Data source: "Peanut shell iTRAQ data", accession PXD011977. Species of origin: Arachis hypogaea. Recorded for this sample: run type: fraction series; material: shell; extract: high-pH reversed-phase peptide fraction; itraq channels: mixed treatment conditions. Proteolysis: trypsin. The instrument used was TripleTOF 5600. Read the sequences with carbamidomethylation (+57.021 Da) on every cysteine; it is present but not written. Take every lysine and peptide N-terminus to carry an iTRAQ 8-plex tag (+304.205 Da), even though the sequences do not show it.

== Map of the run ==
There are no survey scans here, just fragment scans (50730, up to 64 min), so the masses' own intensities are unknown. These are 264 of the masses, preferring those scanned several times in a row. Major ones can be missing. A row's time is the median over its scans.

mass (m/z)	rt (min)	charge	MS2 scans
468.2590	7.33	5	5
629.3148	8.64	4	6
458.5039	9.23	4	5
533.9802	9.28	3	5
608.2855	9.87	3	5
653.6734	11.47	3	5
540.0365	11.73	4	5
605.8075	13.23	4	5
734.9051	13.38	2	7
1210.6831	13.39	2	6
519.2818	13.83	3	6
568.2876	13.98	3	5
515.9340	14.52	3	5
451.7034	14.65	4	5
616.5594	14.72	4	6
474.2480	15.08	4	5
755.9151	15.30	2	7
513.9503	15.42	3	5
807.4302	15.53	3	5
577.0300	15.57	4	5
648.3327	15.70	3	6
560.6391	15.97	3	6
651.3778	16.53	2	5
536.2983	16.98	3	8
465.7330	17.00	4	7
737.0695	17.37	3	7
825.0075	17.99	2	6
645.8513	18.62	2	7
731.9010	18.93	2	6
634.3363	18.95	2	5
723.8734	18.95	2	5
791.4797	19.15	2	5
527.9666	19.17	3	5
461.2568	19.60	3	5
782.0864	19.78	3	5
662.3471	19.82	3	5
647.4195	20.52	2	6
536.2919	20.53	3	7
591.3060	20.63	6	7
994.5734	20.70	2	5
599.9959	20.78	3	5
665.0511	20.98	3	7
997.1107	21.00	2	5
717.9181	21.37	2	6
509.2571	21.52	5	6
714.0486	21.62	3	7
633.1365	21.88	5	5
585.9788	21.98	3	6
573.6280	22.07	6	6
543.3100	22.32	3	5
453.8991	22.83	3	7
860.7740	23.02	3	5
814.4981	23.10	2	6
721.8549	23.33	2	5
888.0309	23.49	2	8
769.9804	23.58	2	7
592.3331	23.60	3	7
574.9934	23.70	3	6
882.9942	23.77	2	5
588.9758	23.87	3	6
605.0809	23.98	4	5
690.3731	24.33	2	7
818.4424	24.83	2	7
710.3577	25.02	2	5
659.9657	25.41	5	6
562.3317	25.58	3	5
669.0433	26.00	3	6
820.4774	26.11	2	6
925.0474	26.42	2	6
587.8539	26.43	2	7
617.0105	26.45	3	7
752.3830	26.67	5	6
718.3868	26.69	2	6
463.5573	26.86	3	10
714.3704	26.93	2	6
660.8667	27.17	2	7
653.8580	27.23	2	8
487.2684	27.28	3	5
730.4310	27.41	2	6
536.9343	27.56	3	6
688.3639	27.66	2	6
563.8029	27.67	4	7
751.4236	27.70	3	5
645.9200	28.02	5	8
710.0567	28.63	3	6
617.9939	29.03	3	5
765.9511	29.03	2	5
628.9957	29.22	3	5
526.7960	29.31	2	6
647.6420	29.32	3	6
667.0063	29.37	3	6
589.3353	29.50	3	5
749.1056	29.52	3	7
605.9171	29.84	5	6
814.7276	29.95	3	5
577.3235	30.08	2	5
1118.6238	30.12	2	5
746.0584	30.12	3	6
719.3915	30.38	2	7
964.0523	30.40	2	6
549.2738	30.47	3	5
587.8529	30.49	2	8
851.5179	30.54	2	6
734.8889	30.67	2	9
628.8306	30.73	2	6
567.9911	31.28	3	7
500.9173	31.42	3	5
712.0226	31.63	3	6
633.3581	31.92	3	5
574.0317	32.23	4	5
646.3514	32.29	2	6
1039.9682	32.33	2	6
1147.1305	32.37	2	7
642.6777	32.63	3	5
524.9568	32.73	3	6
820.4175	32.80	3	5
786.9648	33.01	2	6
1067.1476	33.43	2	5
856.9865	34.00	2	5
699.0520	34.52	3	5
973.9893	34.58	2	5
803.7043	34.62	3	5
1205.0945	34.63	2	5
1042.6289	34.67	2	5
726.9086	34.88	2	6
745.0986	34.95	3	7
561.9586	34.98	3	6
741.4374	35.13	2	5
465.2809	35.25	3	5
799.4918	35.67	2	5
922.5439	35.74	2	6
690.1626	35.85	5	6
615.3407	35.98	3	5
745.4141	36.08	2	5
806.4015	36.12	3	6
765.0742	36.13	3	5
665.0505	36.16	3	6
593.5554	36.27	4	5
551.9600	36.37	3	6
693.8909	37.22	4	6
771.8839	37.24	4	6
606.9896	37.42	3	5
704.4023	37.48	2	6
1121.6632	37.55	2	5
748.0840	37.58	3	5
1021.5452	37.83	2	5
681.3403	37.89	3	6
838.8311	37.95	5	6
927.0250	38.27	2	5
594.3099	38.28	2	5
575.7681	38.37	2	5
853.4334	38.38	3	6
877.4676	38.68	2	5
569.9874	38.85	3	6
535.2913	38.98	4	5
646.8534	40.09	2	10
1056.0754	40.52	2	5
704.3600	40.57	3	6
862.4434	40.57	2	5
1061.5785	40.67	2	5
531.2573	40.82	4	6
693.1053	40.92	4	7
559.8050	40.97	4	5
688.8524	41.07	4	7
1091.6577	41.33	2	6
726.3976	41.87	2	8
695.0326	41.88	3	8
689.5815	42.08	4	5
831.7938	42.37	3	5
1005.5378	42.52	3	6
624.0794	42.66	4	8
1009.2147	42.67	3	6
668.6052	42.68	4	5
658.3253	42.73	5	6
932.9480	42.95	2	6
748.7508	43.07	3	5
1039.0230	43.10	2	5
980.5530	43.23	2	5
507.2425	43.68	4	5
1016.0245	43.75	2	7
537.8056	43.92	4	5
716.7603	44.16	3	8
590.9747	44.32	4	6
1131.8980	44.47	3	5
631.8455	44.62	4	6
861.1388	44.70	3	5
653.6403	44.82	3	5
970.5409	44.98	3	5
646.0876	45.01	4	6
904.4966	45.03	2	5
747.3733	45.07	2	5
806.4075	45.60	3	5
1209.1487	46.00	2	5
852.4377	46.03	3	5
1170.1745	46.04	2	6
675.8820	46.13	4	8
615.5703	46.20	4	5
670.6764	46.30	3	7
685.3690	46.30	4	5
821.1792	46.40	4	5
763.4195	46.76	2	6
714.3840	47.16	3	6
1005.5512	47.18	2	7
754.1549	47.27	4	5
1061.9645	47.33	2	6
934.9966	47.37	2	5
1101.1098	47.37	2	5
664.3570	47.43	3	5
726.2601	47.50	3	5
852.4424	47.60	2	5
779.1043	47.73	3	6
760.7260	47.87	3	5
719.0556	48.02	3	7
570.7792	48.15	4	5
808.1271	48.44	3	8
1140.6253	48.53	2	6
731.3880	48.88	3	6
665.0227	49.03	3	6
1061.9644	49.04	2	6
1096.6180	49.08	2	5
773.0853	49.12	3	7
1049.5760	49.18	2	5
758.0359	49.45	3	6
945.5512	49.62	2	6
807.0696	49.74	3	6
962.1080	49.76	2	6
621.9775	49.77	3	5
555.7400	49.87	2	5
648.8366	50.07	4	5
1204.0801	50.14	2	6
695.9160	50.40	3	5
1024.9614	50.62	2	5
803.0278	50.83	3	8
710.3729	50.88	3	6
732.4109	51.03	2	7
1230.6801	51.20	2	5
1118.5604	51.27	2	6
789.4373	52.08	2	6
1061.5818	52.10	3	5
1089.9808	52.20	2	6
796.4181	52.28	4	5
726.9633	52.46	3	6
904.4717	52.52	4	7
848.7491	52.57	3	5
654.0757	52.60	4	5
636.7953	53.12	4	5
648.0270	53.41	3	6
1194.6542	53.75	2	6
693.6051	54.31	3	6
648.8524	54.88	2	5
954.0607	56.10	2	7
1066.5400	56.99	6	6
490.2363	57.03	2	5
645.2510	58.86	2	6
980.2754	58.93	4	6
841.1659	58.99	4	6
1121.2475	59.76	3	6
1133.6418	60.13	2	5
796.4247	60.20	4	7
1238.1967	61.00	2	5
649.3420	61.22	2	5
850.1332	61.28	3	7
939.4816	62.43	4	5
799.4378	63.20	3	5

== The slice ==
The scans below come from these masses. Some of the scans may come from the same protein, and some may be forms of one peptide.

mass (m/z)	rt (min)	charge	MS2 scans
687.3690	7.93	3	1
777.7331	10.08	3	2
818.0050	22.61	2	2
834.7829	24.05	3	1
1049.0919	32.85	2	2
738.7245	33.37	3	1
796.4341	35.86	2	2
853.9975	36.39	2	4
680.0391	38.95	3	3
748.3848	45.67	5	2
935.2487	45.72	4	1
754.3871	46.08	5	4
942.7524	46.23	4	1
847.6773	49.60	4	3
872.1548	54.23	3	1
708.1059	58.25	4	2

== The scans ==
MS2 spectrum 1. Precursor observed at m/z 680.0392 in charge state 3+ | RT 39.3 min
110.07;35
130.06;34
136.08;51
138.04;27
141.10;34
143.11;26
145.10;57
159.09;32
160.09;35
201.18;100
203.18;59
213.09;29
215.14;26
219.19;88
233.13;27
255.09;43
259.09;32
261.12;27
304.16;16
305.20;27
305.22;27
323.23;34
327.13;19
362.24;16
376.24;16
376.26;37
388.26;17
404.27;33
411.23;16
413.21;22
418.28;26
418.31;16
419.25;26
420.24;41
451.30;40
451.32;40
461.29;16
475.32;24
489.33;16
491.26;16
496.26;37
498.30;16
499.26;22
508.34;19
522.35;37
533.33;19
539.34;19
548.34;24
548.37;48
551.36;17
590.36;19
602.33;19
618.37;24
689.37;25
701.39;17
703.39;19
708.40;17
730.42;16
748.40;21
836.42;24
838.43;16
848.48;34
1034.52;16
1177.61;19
Rank 1: ALETELSELEAPK (90%)
From: FYVE-type domain-containing protein (Ahy_A03g011738, A0A445DRQ4)
Identified fragments: b_1 376.24, y_1 451.32, b_2 489.33, y_2 548.37, b_3 618.37, y_4-H2O 730.42, b_5 848.48, b_8 1177.61

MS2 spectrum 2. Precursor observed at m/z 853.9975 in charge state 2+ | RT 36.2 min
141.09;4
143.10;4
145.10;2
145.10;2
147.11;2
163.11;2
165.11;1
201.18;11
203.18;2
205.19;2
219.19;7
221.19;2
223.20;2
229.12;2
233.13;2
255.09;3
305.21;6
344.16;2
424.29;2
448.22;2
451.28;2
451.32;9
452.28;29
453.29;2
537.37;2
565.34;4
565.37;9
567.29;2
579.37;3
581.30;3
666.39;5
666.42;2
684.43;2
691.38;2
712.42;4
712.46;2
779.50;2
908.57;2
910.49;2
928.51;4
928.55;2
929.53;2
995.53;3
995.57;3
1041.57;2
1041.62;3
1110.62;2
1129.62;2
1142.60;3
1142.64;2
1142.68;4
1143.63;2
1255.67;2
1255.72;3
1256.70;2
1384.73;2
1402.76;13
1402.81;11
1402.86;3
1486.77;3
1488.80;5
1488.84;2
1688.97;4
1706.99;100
Rank 1: FIFSEISQK (99%)
From: ERBB-3 BINDING PROTEIN 1 (Ahy_B04g071034, A0A444ZJQ9)
Identified fragments: tag ion 305.21, a_1 424.29, y_1 451.32, b_1 452.28, a_2 537.37, b_2 565.37, y_2 579.37, y_3 666.42, a_3 684.43, b_3 712.42, y_4 779.50, b_5-H2O 910.49, b_5 928.51, y_6 995.57, b_6 1041.57, b_7-H2O 1110.62, y_7 1142.64, y_8 1255.72, b_8 1256.70, parent 1706.99

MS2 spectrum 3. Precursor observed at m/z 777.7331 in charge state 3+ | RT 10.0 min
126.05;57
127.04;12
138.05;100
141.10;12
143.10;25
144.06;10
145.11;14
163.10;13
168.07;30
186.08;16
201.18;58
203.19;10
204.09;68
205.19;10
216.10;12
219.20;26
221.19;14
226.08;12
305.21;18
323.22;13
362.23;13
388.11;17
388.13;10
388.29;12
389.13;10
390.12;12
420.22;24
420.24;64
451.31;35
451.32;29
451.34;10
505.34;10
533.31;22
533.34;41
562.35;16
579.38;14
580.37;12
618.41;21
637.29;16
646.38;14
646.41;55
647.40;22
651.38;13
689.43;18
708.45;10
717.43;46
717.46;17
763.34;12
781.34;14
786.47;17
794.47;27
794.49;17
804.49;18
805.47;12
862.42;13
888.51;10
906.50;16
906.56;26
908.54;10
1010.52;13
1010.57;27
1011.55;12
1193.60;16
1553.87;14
Rank 1: DLLASM[+15.9949]QNQSESQQK (99%)
From: 26S proteasome non-ATPase regulatory subunit 4 homolog (Ahy_A01g003961, A0A445EUE2)
Identified fragments: b_1 420.24, y_1 451.32, a_2 505.34, y_2-NH3 562.35, y_2 579.38, a_3 618.41, b_3 646.41, y_3-H2O 689.43, b_4 717.43, b_5-H2O 786.47, y_4 794.47, b_5 804.49, y_5-NH3 906.50, b_8 1193.60

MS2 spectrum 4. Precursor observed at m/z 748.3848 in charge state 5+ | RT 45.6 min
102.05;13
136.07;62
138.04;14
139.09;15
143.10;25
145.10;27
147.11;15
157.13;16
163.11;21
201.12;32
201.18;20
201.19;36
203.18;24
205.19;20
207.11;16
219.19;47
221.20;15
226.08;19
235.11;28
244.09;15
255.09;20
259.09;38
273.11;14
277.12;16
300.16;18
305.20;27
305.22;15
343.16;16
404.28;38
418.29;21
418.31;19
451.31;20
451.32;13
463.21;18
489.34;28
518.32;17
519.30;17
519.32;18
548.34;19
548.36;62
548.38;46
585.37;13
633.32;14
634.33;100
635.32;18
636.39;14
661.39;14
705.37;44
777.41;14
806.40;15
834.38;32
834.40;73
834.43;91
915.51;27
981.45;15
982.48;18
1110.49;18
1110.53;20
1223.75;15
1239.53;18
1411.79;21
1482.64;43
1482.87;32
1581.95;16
Rank 1: VDDAEFEENEVYAIDIVASTGEGKPK (90%)
From: a variant or close relative of ERBB-3 BINDING PROTEIN 1 (Ahy_B04g071034, A0A444ZJQ9)
Identified fragments: imm E 102.05, imm Y 136.07, int(NEV) 343.16, b_1 404.28, y_1 451.32, b_2 519.30, y_2 548.38, b_3 634.33, b_4 705.37, b_5 834.43, b_7 1110.53, y_6 1223.75, b_10 1482.64, y_9 1482.87, y_10 1581.95

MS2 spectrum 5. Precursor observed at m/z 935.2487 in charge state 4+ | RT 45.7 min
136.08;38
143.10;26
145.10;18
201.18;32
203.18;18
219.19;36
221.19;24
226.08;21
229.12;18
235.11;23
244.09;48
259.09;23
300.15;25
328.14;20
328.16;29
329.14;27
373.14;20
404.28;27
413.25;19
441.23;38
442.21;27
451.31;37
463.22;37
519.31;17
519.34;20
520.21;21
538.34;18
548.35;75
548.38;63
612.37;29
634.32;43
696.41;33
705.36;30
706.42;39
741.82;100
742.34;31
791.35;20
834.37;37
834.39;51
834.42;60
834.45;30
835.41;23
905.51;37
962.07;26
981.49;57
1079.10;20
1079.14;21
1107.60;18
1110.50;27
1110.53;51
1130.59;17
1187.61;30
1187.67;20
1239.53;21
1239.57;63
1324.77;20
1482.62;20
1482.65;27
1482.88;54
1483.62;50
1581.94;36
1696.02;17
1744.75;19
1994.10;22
Same neutral mass as scan 4, at another charge and at about the same time. Recurring here: scan 4's b_2, b_3, b_5, b_7, b_10, y_2, y_9 and y_10.
Rank 1: VDDAEFEENEVYAIDIVASTGEGKPK (99%)
From: a variant or close relative of ERBB-3 BINDING PROTEIN 1 (Ahy_B04g071034, A0A444ZJQ9)
Identified fragments: imm Y 136.08, int(GEG-H2O) 226.08, int(GEG) 244.09, b_1 404.28, int(EVYA) 463.22, b_2 519.31, y_2 548.38, y_6++ 612.37, b_3 634.32, y_8++ 706.42, b_5 834.42, y_13++ 962.07, b_6 981.49, y_15++ 1079.14, b_7 1110.53, b_8 1239.57, b_10 1482.65, y_9 1482.88, y_10 1581.94, b_12 1744.75

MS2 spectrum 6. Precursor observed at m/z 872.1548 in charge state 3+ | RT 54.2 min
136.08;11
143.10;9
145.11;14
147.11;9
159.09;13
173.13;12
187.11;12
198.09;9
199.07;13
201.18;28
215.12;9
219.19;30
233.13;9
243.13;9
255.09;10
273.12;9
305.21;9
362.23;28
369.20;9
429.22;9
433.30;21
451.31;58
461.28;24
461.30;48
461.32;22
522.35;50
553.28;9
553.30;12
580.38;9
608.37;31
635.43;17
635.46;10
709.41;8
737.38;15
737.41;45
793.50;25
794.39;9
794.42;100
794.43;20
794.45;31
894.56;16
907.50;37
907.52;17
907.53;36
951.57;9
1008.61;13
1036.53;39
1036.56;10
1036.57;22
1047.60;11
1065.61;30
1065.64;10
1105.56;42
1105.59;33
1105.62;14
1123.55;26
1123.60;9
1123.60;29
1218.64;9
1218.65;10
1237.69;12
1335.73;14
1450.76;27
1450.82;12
Rank 1: GVFEGLESLVDVGGGTGTLAK (99%)
From: isoflavone 7-O-methyltransferase (Ahy_B07g087196, A0A444YBG4)
Identified fragments: int(LE) 243.13, int(GGGT) 273.12, b_1 362.23, a_2 433.30, y_1 451.31, b_2 461.30, y_2 522.35, a_3 580.38, b_3 608.37, y_3 635.43, a_4 709.41, b_4 737.41, y_5 793.50, b_5 794.43, y_6 894.56, b_6 907.52, y_7 951.57, y_8 1008.61, b_7 1036.56, y_9-H2O 1047.60, y_9 1065.61, b_8-H2O 1105.59, b_8 1123.60, b_9-H2O 1218.65, b_10 1335.73, b_11 1450.76

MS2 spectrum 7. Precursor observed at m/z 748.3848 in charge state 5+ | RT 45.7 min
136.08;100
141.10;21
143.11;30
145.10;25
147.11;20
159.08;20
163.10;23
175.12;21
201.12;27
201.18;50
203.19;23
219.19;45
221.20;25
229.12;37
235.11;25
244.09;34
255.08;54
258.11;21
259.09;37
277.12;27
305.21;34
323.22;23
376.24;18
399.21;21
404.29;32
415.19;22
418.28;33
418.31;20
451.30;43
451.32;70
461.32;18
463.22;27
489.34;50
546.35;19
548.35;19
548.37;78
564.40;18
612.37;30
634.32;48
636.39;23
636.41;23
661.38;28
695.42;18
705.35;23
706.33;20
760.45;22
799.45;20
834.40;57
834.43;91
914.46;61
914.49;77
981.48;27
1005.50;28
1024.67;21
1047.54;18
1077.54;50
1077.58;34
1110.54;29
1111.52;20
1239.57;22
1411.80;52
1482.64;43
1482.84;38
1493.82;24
The same precursor as scan 4 and at about the same time. Shared peaks include that scan's b_1, b_3, b_5, b_7, b_10, y_1 and y_2.
Rank 1: VDDAEFEENEVYAIDIVASTGEGKPK (90%)
From: a variant or close relative of ERBB-3 BINDING PROTEIN 1 (Ahy_B04g071034, A0A444ZJQ9)
Identified fragments: imm Y 136.08, int(GEG) 244.09, b_1 404.29, y_1 451.32, int(EVYA) 463.22, y_2 548.37, b_3 634.32, b_5 834.43, b_6 981.48, b_7 1110.54, b_8 1239.57, b_10 1482.64

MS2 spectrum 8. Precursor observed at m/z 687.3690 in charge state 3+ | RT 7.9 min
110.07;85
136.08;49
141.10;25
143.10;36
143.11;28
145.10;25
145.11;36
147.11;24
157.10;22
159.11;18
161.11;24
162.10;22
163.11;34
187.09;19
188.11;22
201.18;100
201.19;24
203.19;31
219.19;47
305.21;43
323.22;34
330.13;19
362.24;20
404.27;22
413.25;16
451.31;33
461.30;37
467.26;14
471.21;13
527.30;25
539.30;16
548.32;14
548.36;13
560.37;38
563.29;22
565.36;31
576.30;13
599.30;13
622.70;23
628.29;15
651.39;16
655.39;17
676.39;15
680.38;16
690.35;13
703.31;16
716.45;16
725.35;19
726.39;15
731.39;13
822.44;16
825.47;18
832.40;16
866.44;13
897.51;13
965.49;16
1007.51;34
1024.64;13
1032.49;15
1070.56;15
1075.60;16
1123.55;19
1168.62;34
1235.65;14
Rank 1: VGVQHLDDAQQNK (99%)
From: Protein RAE1 (Ahy_B09g094649, A0A444XBW7)
Identified fragments: imm H 110.07, tag ion 305.21, b_1 404.27, b_5++ 413.25, y_1 451.31, b_2 461.30, b_7++ 527.30, y_2-NH3 548.32, b_3 560.37, y_2 565.36, b_8-NH3++ 576.30, y_3-NH3 676.39, b_5 825.47, b_8 1168.62, y_8 1235.65

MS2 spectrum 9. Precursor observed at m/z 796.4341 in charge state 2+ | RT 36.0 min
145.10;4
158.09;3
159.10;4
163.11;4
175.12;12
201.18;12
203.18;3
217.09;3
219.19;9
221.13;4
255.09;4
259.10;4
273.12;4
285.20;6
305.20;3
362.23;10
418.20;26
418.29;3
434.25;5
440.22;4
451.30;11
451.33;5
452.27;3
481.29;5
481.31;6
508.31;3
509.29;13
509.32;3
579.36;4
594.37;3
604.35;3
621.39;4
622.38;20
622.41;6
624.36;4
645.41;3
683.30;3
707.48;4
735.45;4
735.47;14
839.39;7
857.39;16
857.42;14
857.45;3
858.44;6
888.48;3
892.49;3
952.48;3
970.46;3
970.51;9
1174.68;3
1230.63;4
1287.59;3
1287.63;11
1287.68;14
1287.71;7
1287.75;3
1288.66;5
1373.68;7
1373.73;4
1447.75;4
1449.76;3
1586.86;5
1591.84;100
Rank 1: GFIIPGLGDAGDR (99%)
From: uracil phosphoribosyltransferase (Ahy_A02g007067, A0A445EBJ5)
Identified fragments: y_1 175.12, y_2-NH3 273.12, b_1 362.23, y_4 418.20, a_2 481.31, b_2 509.29, b_3 622.38, b_4 735.47, y_9-H2O 839.39, y_9 857.42, y_10-H2O 952.48, b_9 1174.68, y_12 1230.63

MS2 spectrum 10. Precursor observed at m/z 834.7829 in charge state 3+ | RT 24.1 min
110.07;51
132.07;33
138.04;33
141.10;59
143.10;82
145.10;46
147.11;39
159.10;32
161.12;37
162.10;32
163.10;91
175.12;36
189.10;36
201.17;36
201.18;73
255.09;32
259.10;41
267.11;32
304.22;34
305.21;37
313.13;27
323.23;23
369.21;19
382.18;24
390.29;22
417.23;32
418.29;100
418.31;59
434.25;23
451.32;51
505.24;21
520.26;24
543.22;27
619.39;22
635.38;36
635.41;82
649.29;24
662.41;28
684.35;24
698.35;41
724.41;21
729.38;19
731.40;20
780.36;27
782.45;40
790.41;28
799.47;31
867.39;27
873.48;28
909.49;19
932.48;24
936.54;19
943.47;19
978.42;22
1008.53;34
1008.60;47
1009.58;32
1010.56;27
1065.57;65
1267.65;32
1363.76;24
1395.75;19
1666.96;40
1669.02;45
Rank 1: IPFHHEMAQVPEFPSK (99%)
From: TauD/TfdA-like domain-containing protein (Ahy_B08g094427, A0A444Y8W7)
Identified fragments: imm H 110.07, a_1 390.29, b_1 418.29, y_1 451.32, y_3 635.41, b_3 662.41, b_9++ 698.35, b_4 799.47, b_5 936.54, b_6 1065.57, b_8 1267.65

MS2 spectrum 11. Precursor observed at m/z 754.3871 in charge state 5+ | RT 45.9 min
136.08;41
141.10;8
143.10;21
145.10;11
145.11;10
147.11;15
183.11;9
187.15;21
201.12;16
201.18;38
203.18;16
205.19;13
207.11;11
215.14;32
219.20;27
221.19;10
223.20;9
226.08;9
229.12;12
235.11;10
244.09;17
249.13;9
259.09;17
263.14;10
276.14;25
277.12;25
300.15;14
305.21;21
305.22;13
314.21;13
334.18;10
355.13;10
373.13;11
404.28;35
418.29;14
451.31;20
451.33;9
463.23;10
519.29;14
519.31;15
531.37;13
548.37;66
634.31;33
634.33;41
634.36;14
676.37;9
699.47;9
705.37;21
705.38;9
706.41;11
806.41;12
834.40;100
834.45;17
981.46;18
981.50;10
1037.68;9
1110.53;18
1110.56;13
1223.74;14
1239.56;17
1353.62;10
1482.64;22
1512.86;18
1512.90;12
Rank 1: VDDAEFEENEVYAIDIVTSTGEGKPK (99%)
From: ERBB-3 BINDING PROTEIN 1 (Ahy_B04g071034, A0A444ZJQ9)
Identified fragments: imm Y 136.08, int(GEG-H2O) 226.08, int(GEG) 244.09, int(AID) 300.15, int(IVT) 314.21, int(EEN) 373.13, b_1 404.28, y_1 451.31, b_2 519.31, y_2 548.37, b_3 634.33, b_4 705.37, y_8++ 706.41, a_5 806.41, b_5 834.40, b_6 981.46, y_4 1037.68, b_7 1110.53, y_6 1223.74, b_8 1239.56, b_9 1353.62, b_10 1482.64, y_9 1512.86

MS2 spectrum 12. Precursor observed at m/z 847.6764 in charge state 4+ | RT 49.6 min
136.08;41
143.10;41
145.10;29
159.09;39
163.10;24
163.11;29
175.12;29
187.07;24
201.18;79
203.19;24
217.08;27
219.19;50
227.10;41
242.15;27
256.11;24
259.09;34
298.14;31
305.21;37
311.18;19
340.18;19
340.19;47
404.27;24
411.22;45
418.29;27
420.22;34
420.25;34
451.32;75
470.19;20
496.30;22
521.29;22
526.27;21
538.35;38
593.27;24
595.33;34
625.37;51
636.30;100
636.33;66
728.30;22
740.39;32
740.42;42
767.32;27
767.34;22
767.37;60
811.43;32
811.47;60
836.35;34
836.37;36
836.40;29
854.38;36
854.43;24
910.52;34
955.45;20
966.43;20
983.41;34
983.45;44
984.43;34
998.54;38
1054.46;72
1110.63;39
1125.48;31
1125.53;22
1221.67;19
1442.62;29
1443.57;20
Rank 1: DTDMSEAASDDPELALALQLSVADSSK (90%)
From: 26S proteasome non-ATPase regulatory subunit 4 homolog (Ahy_A01g003961, A0A445EUE2)
Identified fragments: tag ion 305.21, y_1 451.32, b_2 521.29, y_2 538.35, b_3 636.33, b_4 767.37, b_5-H2O 836.37, b_5 854.38, y_6 910.52, b_6 983.41, b_7 1054.46, y_8 1110.63, b_8 1125.53, y_9-NH3 1221.67

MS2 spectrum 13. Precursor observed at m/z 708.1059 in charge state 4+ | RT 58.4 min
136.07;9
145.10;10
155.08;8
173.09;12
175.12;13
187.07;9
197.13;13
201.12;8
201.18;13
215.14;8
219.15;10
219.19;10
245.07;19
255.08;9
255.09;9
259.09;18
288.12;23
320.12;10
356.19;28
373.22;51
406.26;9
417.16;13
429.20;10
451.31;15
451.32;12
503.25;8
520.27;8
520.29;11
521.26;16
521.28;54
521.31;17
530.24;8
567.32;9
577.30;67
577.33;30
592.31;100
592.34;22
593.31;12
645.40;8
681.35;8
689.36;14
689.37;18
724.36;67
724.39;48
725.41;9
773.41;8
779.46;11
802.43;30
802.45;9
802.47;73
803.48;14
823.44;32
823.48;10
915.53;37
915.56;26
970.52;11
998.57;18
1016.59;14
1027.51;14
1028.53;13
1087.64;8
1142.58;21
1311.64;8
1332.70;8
Rank 1: TDAPIITADELATADGFVFGFPTR (99%)
From: NAD(P)H dehydrogenase (quinone) (Ahy_B08g093021, A0A444Y536)
Identified fragments: int(TA-CO) 145.10, int(TA) 173.09, y_1 175.12, int(DA) 187.07, int(IT-H2O) 197.13, int(IT) 215.14, int(DE) 245.07, int(TAD) 288.12, y_3-NH3 356.19, y_3 373.22, b_1 406.26, int(TADE) 417.16, int(ADEL) 429.20, y_4-NH3 503.25, y_4 520.29, b_2 521.28, y_5 577.30, b_3 592.31, b_4 689.37, y_6 724.36, b_5 802.47, y_7 823.44, b_6 915.56, y_8 970.52, b_7-H2O 998.57, b_7 1016.59, b_8 1087.64, y_10 1142.58

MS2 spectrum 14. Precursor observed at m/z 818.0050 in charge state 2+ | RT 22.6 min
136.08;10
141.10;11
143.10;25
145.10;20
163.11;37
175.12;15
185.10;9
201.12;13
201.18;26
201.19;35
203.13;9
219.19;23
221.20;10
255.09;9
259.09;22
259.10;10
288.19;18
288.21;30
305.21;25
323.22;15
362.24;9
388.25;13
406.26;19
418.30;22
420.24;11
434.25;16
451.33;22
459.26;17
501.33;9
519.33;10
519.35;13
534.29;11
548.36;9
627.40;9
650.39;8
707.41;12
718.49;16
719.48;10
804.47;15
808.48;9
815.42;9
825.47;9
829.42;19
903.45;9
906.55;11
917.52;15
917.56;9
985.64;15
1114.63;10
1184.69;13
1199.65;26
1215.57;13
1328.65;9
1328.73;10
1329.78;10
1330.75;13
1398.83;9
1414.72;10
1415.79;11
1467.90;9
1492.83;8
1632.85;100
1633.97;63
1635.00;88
Rank 1: TIMGPIPAVK (90%)
From: TauD/TfdA-like domain-containing protein (Ahy_B08g094427, A0A444Y8W7)
Identified fragments: tag ion 305.21, b_1 406.26, y_1 451.33, b_2-H2O 501.33, b_2 519.35, b_3 650.39, b_4 707.41, y_4 718.49, b_5 804.47, b_6 917.56, y_7 985.64, b_9 1184.69

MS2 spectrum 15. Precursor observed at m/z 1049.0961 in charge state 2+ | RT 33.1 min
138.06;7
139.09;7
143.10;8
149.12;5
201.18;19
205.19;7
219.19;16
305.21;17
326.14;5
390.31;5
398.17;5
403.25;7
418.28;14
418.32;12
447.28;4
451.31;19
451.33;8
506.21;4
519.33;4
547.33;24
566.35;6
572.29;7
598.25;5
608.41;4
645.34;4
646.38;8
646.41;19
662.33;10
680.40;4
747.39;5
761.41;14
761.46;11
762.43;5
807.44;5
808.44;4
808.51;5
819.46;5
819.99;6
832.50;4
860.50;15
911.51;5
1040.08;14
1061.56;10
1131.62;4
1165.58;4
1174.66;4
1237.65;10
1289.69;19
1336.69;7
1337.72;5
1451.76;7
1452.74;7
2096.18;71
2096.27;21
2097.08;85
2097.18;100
Rank 1: IEVDVSNLDIEDK (99%)
From: Large ribosomal subunit protein bL25 beta domain-containing protein (Ahy_A01g004908, A0A445EXI7)
Identified fragments: a_1 390.31, y_1 451.31, b_2 547.33, y_2 566.35, b_3 646.41, b_5 860.50, parent-H2O++ 1040.08, b_7 1061.56, b_8 1174.66, y_8 1237.65, b_9 1289.69, y_10 1451.76

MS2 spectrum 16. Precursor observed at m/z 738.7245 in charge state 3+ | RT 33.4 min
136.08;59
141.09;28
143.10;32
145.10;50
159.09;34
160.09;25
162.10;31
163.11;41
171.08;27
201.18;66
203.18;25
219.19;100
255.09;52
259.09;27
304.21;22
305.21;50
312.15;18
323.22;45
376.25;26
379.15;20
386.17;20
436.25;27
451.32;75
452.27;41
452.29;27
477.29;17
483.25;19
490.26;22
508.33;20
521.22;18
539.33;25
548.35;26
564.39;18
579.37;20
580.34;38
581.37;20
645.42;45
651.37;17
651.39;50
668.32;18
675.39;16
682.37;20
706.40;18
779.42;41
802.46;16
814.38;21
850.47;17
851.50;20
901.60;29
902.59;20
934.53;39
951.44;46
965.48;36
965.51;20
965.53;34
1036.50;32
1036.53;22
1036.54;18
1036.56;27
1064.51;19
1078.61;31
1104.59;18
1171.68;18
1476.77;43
Rank 1: FQAQADAVNLICGAK (90%)
From: 26S proteasome non-ATPase regulatory subunit 4 homolog (Ahy_A01g003961, A0A445EUE2)
Identified fragments: tag ion 305.21, y_1 451.32, y_3 579.37, b_2 580.34, b_3 651.37, b_4 779.42, b_5 850.47, b_6 965.51, b_7 1036.54

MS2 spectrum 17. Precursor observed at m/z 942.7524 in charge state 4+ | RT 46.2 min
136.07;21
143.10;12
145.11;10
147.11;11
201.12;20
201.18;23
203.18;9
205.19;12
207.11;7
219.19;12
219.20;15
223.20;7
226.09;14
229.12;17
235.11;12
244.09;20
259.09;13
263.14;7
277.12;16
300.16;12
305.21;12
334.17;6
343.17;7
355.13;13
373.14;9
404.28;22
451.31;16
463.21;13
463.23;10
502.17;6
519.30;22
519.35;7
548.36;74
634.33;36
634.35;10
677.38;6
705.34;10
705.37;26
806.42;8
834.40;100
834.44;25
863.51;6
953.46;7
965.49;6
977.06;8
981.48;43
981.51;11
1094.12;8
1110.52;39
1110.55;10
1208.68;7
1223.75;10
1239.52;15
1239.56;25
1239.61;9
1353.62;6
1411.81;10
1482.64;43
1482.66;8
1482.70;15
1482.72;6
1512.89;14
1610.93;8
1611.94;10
The same neutral mass as scan 11, in a different charge state and at about the same time. Shared peaks include that scan's b_6, b_7, b_8, b_9, b_10, y_1, y_2 and y_6.
Rank 1: VDDAEFEENEVYAIDIVTSTGEGKPK (99%)
From: ERBB-3 BINDING PROTEIN 1 (Ahy_B04g071034, A0A444ZJQ9)
Identified fragments: imm Y 136.07, int(VT) 201.12, int(EN) 244.09, int(EE) 259.09, int(EF) 277.12, tag ion 305.21, int(VYA) 334.17, b_1 404.28, y_1 451.31, int(EVYA) 463.21, int(EENE) 502.17, b_2 519.30, y_4++ 519.35, y_2 548.36, b_3 634.33, b_4 705.37, a_5 806.42, b_5 834.40, y_13++ 977.06, b_6 981.48, y_15++ 1094.12, b_7 1110.52, y_6 1223.75, b_8 1239.56, b_9 1353.62, y_8 1411.81, b_10 1482.66, y_9 1512.89, y_10 1611.94

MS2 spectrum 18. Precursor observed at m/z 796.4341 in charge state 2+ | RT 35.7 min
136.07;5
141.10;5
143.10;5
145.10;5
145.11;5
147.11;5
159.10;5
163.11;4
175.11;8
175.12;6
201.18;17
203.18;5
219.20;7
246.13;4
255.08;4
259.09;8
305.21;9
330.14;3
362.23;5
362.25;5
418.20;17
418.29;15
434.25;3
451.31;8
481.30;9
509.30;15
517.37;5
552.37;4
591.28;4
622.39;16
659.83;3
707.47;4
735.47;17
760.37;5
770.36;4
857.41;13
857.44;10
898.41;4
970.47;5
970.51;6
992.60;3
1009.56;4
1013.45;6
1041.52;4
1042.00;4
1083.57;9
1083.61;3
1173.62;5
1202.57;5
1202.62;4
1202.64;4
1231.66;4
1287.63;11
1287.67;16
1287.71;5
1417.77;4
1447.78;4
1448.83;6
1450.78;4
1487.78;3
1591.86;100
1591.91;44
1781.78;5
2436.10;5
Same precursor as scan 9 and at about the same time. Recurring here: scan 9's b_1, b_2, b_3, b_4, y_4 and y_9.
Rank 1: GFIIPGLGDAGDR (99%)
From: uracil phosphoribosyltransferase (Ahy_A02g007067, A0A445EBJ5)
Identified fragments: tag ion 305.21, y_3-NH3 330.14, b_1 362.23, y_4 418.20, a_2 481.30, b_2 509.30, b_3 622.39, a_4 707.47, b_4 735.47, y_9 857.41, y_10 970.51, y_11 1083.57, b_12 1417.77, parent 1591.86

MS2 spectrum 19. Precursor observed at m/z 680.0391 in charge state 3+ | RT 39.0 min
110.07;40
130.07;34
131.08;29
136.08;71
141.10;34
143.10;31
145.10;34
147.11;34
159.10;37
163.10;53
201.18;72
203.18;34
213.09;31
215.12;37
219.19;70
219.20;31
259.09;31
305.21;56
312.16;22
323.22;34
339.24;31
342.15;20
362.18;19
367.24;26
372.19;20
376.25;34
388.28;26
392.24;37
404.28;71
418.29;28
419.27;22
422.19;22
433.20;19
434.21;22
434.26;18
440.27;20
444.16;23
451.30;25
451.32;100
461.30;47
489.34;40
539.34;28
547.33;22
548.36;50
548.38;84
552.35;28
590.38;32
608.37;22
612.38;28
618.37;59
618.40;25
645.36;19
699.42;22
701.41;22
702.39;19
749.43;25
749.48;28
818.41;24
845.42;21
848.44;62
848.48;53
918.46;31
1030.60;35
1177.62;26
Same precursor as scan 1 and at about the same time. Recurring here: that scan's b_1, b_2, b_3, b_5, b_8, y_1 and y_2.
Rank 1: ALETELSELEAPK (99%)
From: FYVE-type domain-containing protein (Ahy_A03g011738, A0A445DRQ4)
Identified fragments: b_1 376.25, y_1 451.32, b_2 489.34, y_2 548.38, a_3 590.38, b_3 618.37, b_4-H2O 701.41, y_10-NH3++ 702.39, b_5 848.48, b_8 1177.62

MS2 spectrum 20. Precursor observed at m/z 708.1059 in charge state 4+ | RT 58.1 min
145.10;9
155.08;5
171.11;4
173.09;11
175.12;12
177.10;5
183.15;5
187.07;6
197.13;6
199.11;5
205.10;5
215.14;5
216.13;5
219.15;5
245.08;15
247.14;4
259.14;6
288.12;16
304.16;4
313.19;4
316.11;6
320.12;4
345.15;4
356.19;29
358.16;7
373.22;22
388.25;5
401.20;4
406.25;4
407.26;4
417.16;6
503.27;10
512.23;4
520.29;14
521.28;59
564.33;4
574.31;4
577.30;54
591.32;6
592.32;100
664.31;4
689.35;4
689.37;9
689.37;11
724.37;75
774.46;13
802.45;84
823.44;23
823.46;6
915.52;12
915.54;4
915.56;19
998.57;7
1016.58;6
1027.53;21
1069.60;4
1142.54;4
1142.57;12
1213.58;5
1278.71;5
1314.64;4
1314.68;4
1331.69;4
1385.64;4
Same precursor as scan 13 and at about the same time. Recurring here: that scan's b_6, b_7, y_1, y_3, y_4, y_5, y_6 and y_7.
Rank 1: TDAPIITADELATADGFVFGFPTR (99%)
From: NAD(P)H dehydrogenase (quinone) (Ahy_B08g093021, A0A444Y536)
Identified fragments: int(TA-CO) 145.10, int(TA-H2O) 155.08, int(PT-CO) 171.11, int(TA) 173.09, y_1 175.12, int(GF-CO) 177.10, int(DA) 187.07, int(IT-H2O) 197.13, int(PT) 199.11, int(GF) 205.10, int(IT) 215.14, int(FV-CO) 219.15, int(DE) 245.08, int(FV) 247.14, y_2-NH3 259.14, int(TAD) 288.12, int(GFV) 304.16, int(ADE) 316.11, int(DGF) 320.12, y_3-NH3 356.19, int(DEL) 358.16, y_3 373.22, int(ITAD) 401.20, int(TADE) 417.16, b_2-H2O 503.27, y_4 520.29, b_2 521.28, b_3-H2O 574.31, y_5 577.30, b_3 592.32, b_4 689.37, y_6 724.37, a_5 774.46, b_5 802.45, y_7 823.44, b_6 915.54, b_7-H2O 998.57, b_7 1016.58, y_9 1027.53, y_11 1213.58, y_12 1314.64, b_10 1331.69

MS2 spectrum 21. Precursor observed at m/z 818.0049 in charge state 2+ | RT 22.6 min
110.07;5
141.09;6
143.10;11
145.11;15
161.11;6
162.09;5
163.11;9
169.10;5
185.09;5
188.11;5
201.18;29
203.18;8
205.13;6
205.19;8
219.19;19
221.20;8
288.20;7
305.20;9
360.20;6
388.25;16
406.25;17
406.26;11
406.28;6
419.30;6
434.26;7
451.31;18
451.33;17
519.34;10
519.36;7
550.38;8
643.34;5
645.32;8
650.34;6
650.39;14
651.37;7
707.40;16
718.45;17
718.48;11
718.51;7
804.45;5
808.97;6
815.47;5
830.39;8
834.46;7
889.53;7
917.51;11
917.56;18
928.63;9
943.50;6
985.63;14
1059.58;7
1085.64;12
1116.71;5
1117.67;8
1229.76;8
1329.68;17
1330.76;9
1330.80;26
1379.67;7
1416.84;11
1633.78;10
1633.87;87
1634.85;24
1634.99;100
Same precursor as scan 14 and at about the same time. The peaks in common include scan 14's b_1, b_3, b_4, b_6, y_4 and y_7.
Rank 1: TIMGPIPAVK (99%)
From: TauD/TfdA-like domain-containing protein (Ahy_B08g094427, A0A444Y8W7)
Identified fragments: b_1 406.26, b_2 519.34, y_2 550.38, b_3 650.39, b_4 707.40, y_4 718.48, b_5 804.45, b_6 917.56, y_6 928.63, y_7 985.63, b_8 1085.64, y_9 1229.76

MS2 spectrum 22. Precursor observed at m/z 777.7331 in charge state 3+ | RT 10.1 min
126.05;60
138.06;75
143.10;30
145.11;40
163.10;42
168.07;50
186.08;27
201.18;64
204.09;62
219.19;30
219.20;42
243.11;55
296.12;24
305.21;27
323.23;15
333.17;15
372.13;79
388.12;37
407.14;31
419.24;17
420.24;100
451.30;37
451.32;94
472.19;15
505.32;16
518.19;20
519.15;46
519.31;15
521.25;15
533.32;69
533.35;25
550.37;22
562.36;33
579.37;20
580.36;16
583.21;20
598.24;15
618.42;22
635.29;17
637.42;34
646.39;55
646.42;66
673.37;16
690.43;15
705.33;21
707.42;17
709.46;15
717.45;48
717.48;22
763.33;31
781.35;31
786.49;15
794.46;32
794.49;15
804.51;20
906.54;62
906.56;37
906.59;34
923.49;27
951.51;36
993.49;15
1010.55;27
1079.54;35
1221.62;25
The same precursor as scan 3 and at about the same time. Shared peaks include that scan's b_1, b_3, y_1, y_2 and y_4.
Rank 1: DLLASM[+15.9949]QNQSESQQK (99%)
From: 26S proteasome non-ATPase regulatory subunit 4 homolog (Ahy_A01g003961, A0A445EUE2)
Identified fragments: tag ion 305.21, b_1 420.24, y_1 451.32, a_2 505.32, b_2 533.32, y_2-NH3 562.36, y_2 579.37, a_3 618.42, b_3 646.42, b_4 717.45, y_4 794.46, b_6 951.51, y_6 1010.55

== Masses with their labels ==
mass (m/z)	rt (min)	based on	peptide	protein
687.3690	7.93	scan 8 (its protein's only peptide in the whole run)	VGVQHLDDAQQNK	Protein RAE1 (A0A444XBW7) (rests on one peptide)
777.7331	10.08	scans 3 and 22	DLLASM[+15.9949]QNQSESQQK	26S proteasome non-ATPase regulatory subunit 4 homolog (A0A445EUE2)
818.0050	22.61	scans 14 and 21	TIMGPIPAVK	TauD/TfdA-like domain-containing protein (A0A444Y8W7)
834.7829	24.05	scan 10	IPFHHEMAQVPEFPSK	TauD/TfdA-like domain-containing protein (A0A444Y8W7)
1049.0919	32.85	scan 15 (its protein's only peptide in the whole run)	IEVDVSNLDIEDK	Large ribosomal subunit protein bL25 beta domain-containing protein (A0A445EXI7) (rests on one peptide)
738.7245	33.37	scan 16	FQAQADAVNLICGAK	26S proteasome non-ATPase regulatory subunit 4 homolog (A0A445EUE2)
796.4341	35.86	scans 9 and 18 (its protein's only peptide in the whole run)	GFIIPGLGDAGDR	uracil phosphoribosyltransferase (A0A445EBJ5) (rests on one peptide)
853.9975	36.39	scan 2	FIFSEISQK	ERBB-3 BINDING PROTEIN 1 (A0A444ZJQ9)
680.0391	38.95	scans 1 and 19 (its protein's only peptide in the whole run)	ALETELSELEAPK	FYVE-type domain-containing protein (A0A445DRQ4) (rests on one peptide)
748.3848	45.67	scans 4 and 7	VDDAEFEENEVYAIDIVASTGEGKPK	a variant or close relative of ERBB-3 BINDING PROTEIN 1 (A0A444ZJQ9)
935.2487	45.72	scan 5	VDDAEFEENEVYAIDIVASTGEGKPK	a variant or close relative of ERBB-3 BINDING PROTEIN 1 (A0A444ZJQ9)
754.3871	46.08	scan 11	VDDAEFEENEVYAIDIVTSTGEGKPK	ERBB-3 BINDING PROTEIN 1 (A0A444ZJQ9)
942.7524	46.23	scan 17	VDDAEFEENEVYAIDIVTSTGEGKPK	ERBB-3 BINDING PROTEIN 1 (A0A444ZJQ9)
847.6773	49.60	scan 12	DTDMSEAASDDPELALALQLSVADSSK	26S proteasome non-ATPase regulatory subunit 4 homolog (A0A445EUE2)
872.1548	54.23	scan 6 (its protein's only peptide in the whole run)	GVFEGLESLVDVGGGTGTLAK	isoflavone 7-O-methyltransferase (A0A444YBG4) (rests on one peptide)
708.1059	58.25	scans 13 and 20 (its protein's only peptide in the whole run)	TDAPIITADELATADGFVFGFPTR	NAD(P)H dehydrogenase (quinone) (A0A444Y536) (rests on one peptide)

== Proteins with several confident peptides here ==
- Scans 2, 4, 5, 7, 11 and 17: 3 peptides of ERBB-3 BINDING PROTEIN 1 (Ahy_B04g071034, A0A444ZJQ9) or of its close relatives.
- Scans 3, 12, 16 and 22: 3 peptides of 26S proteasome non-ATPase regulatory subunit 4 homolog (Ahy_A01g003961, A0A445EUE2). These scans cover residues 26-40, 316-342 and 379-393 of its 406 residues.
- Scans 10, 14 and 21: 2 peptides of TauD/TfdA-like domain-containing protein (Ahy_B08g094427, A0A444Y8W7). These scans cover residues 115-130 and 225-234 of its 348 residues.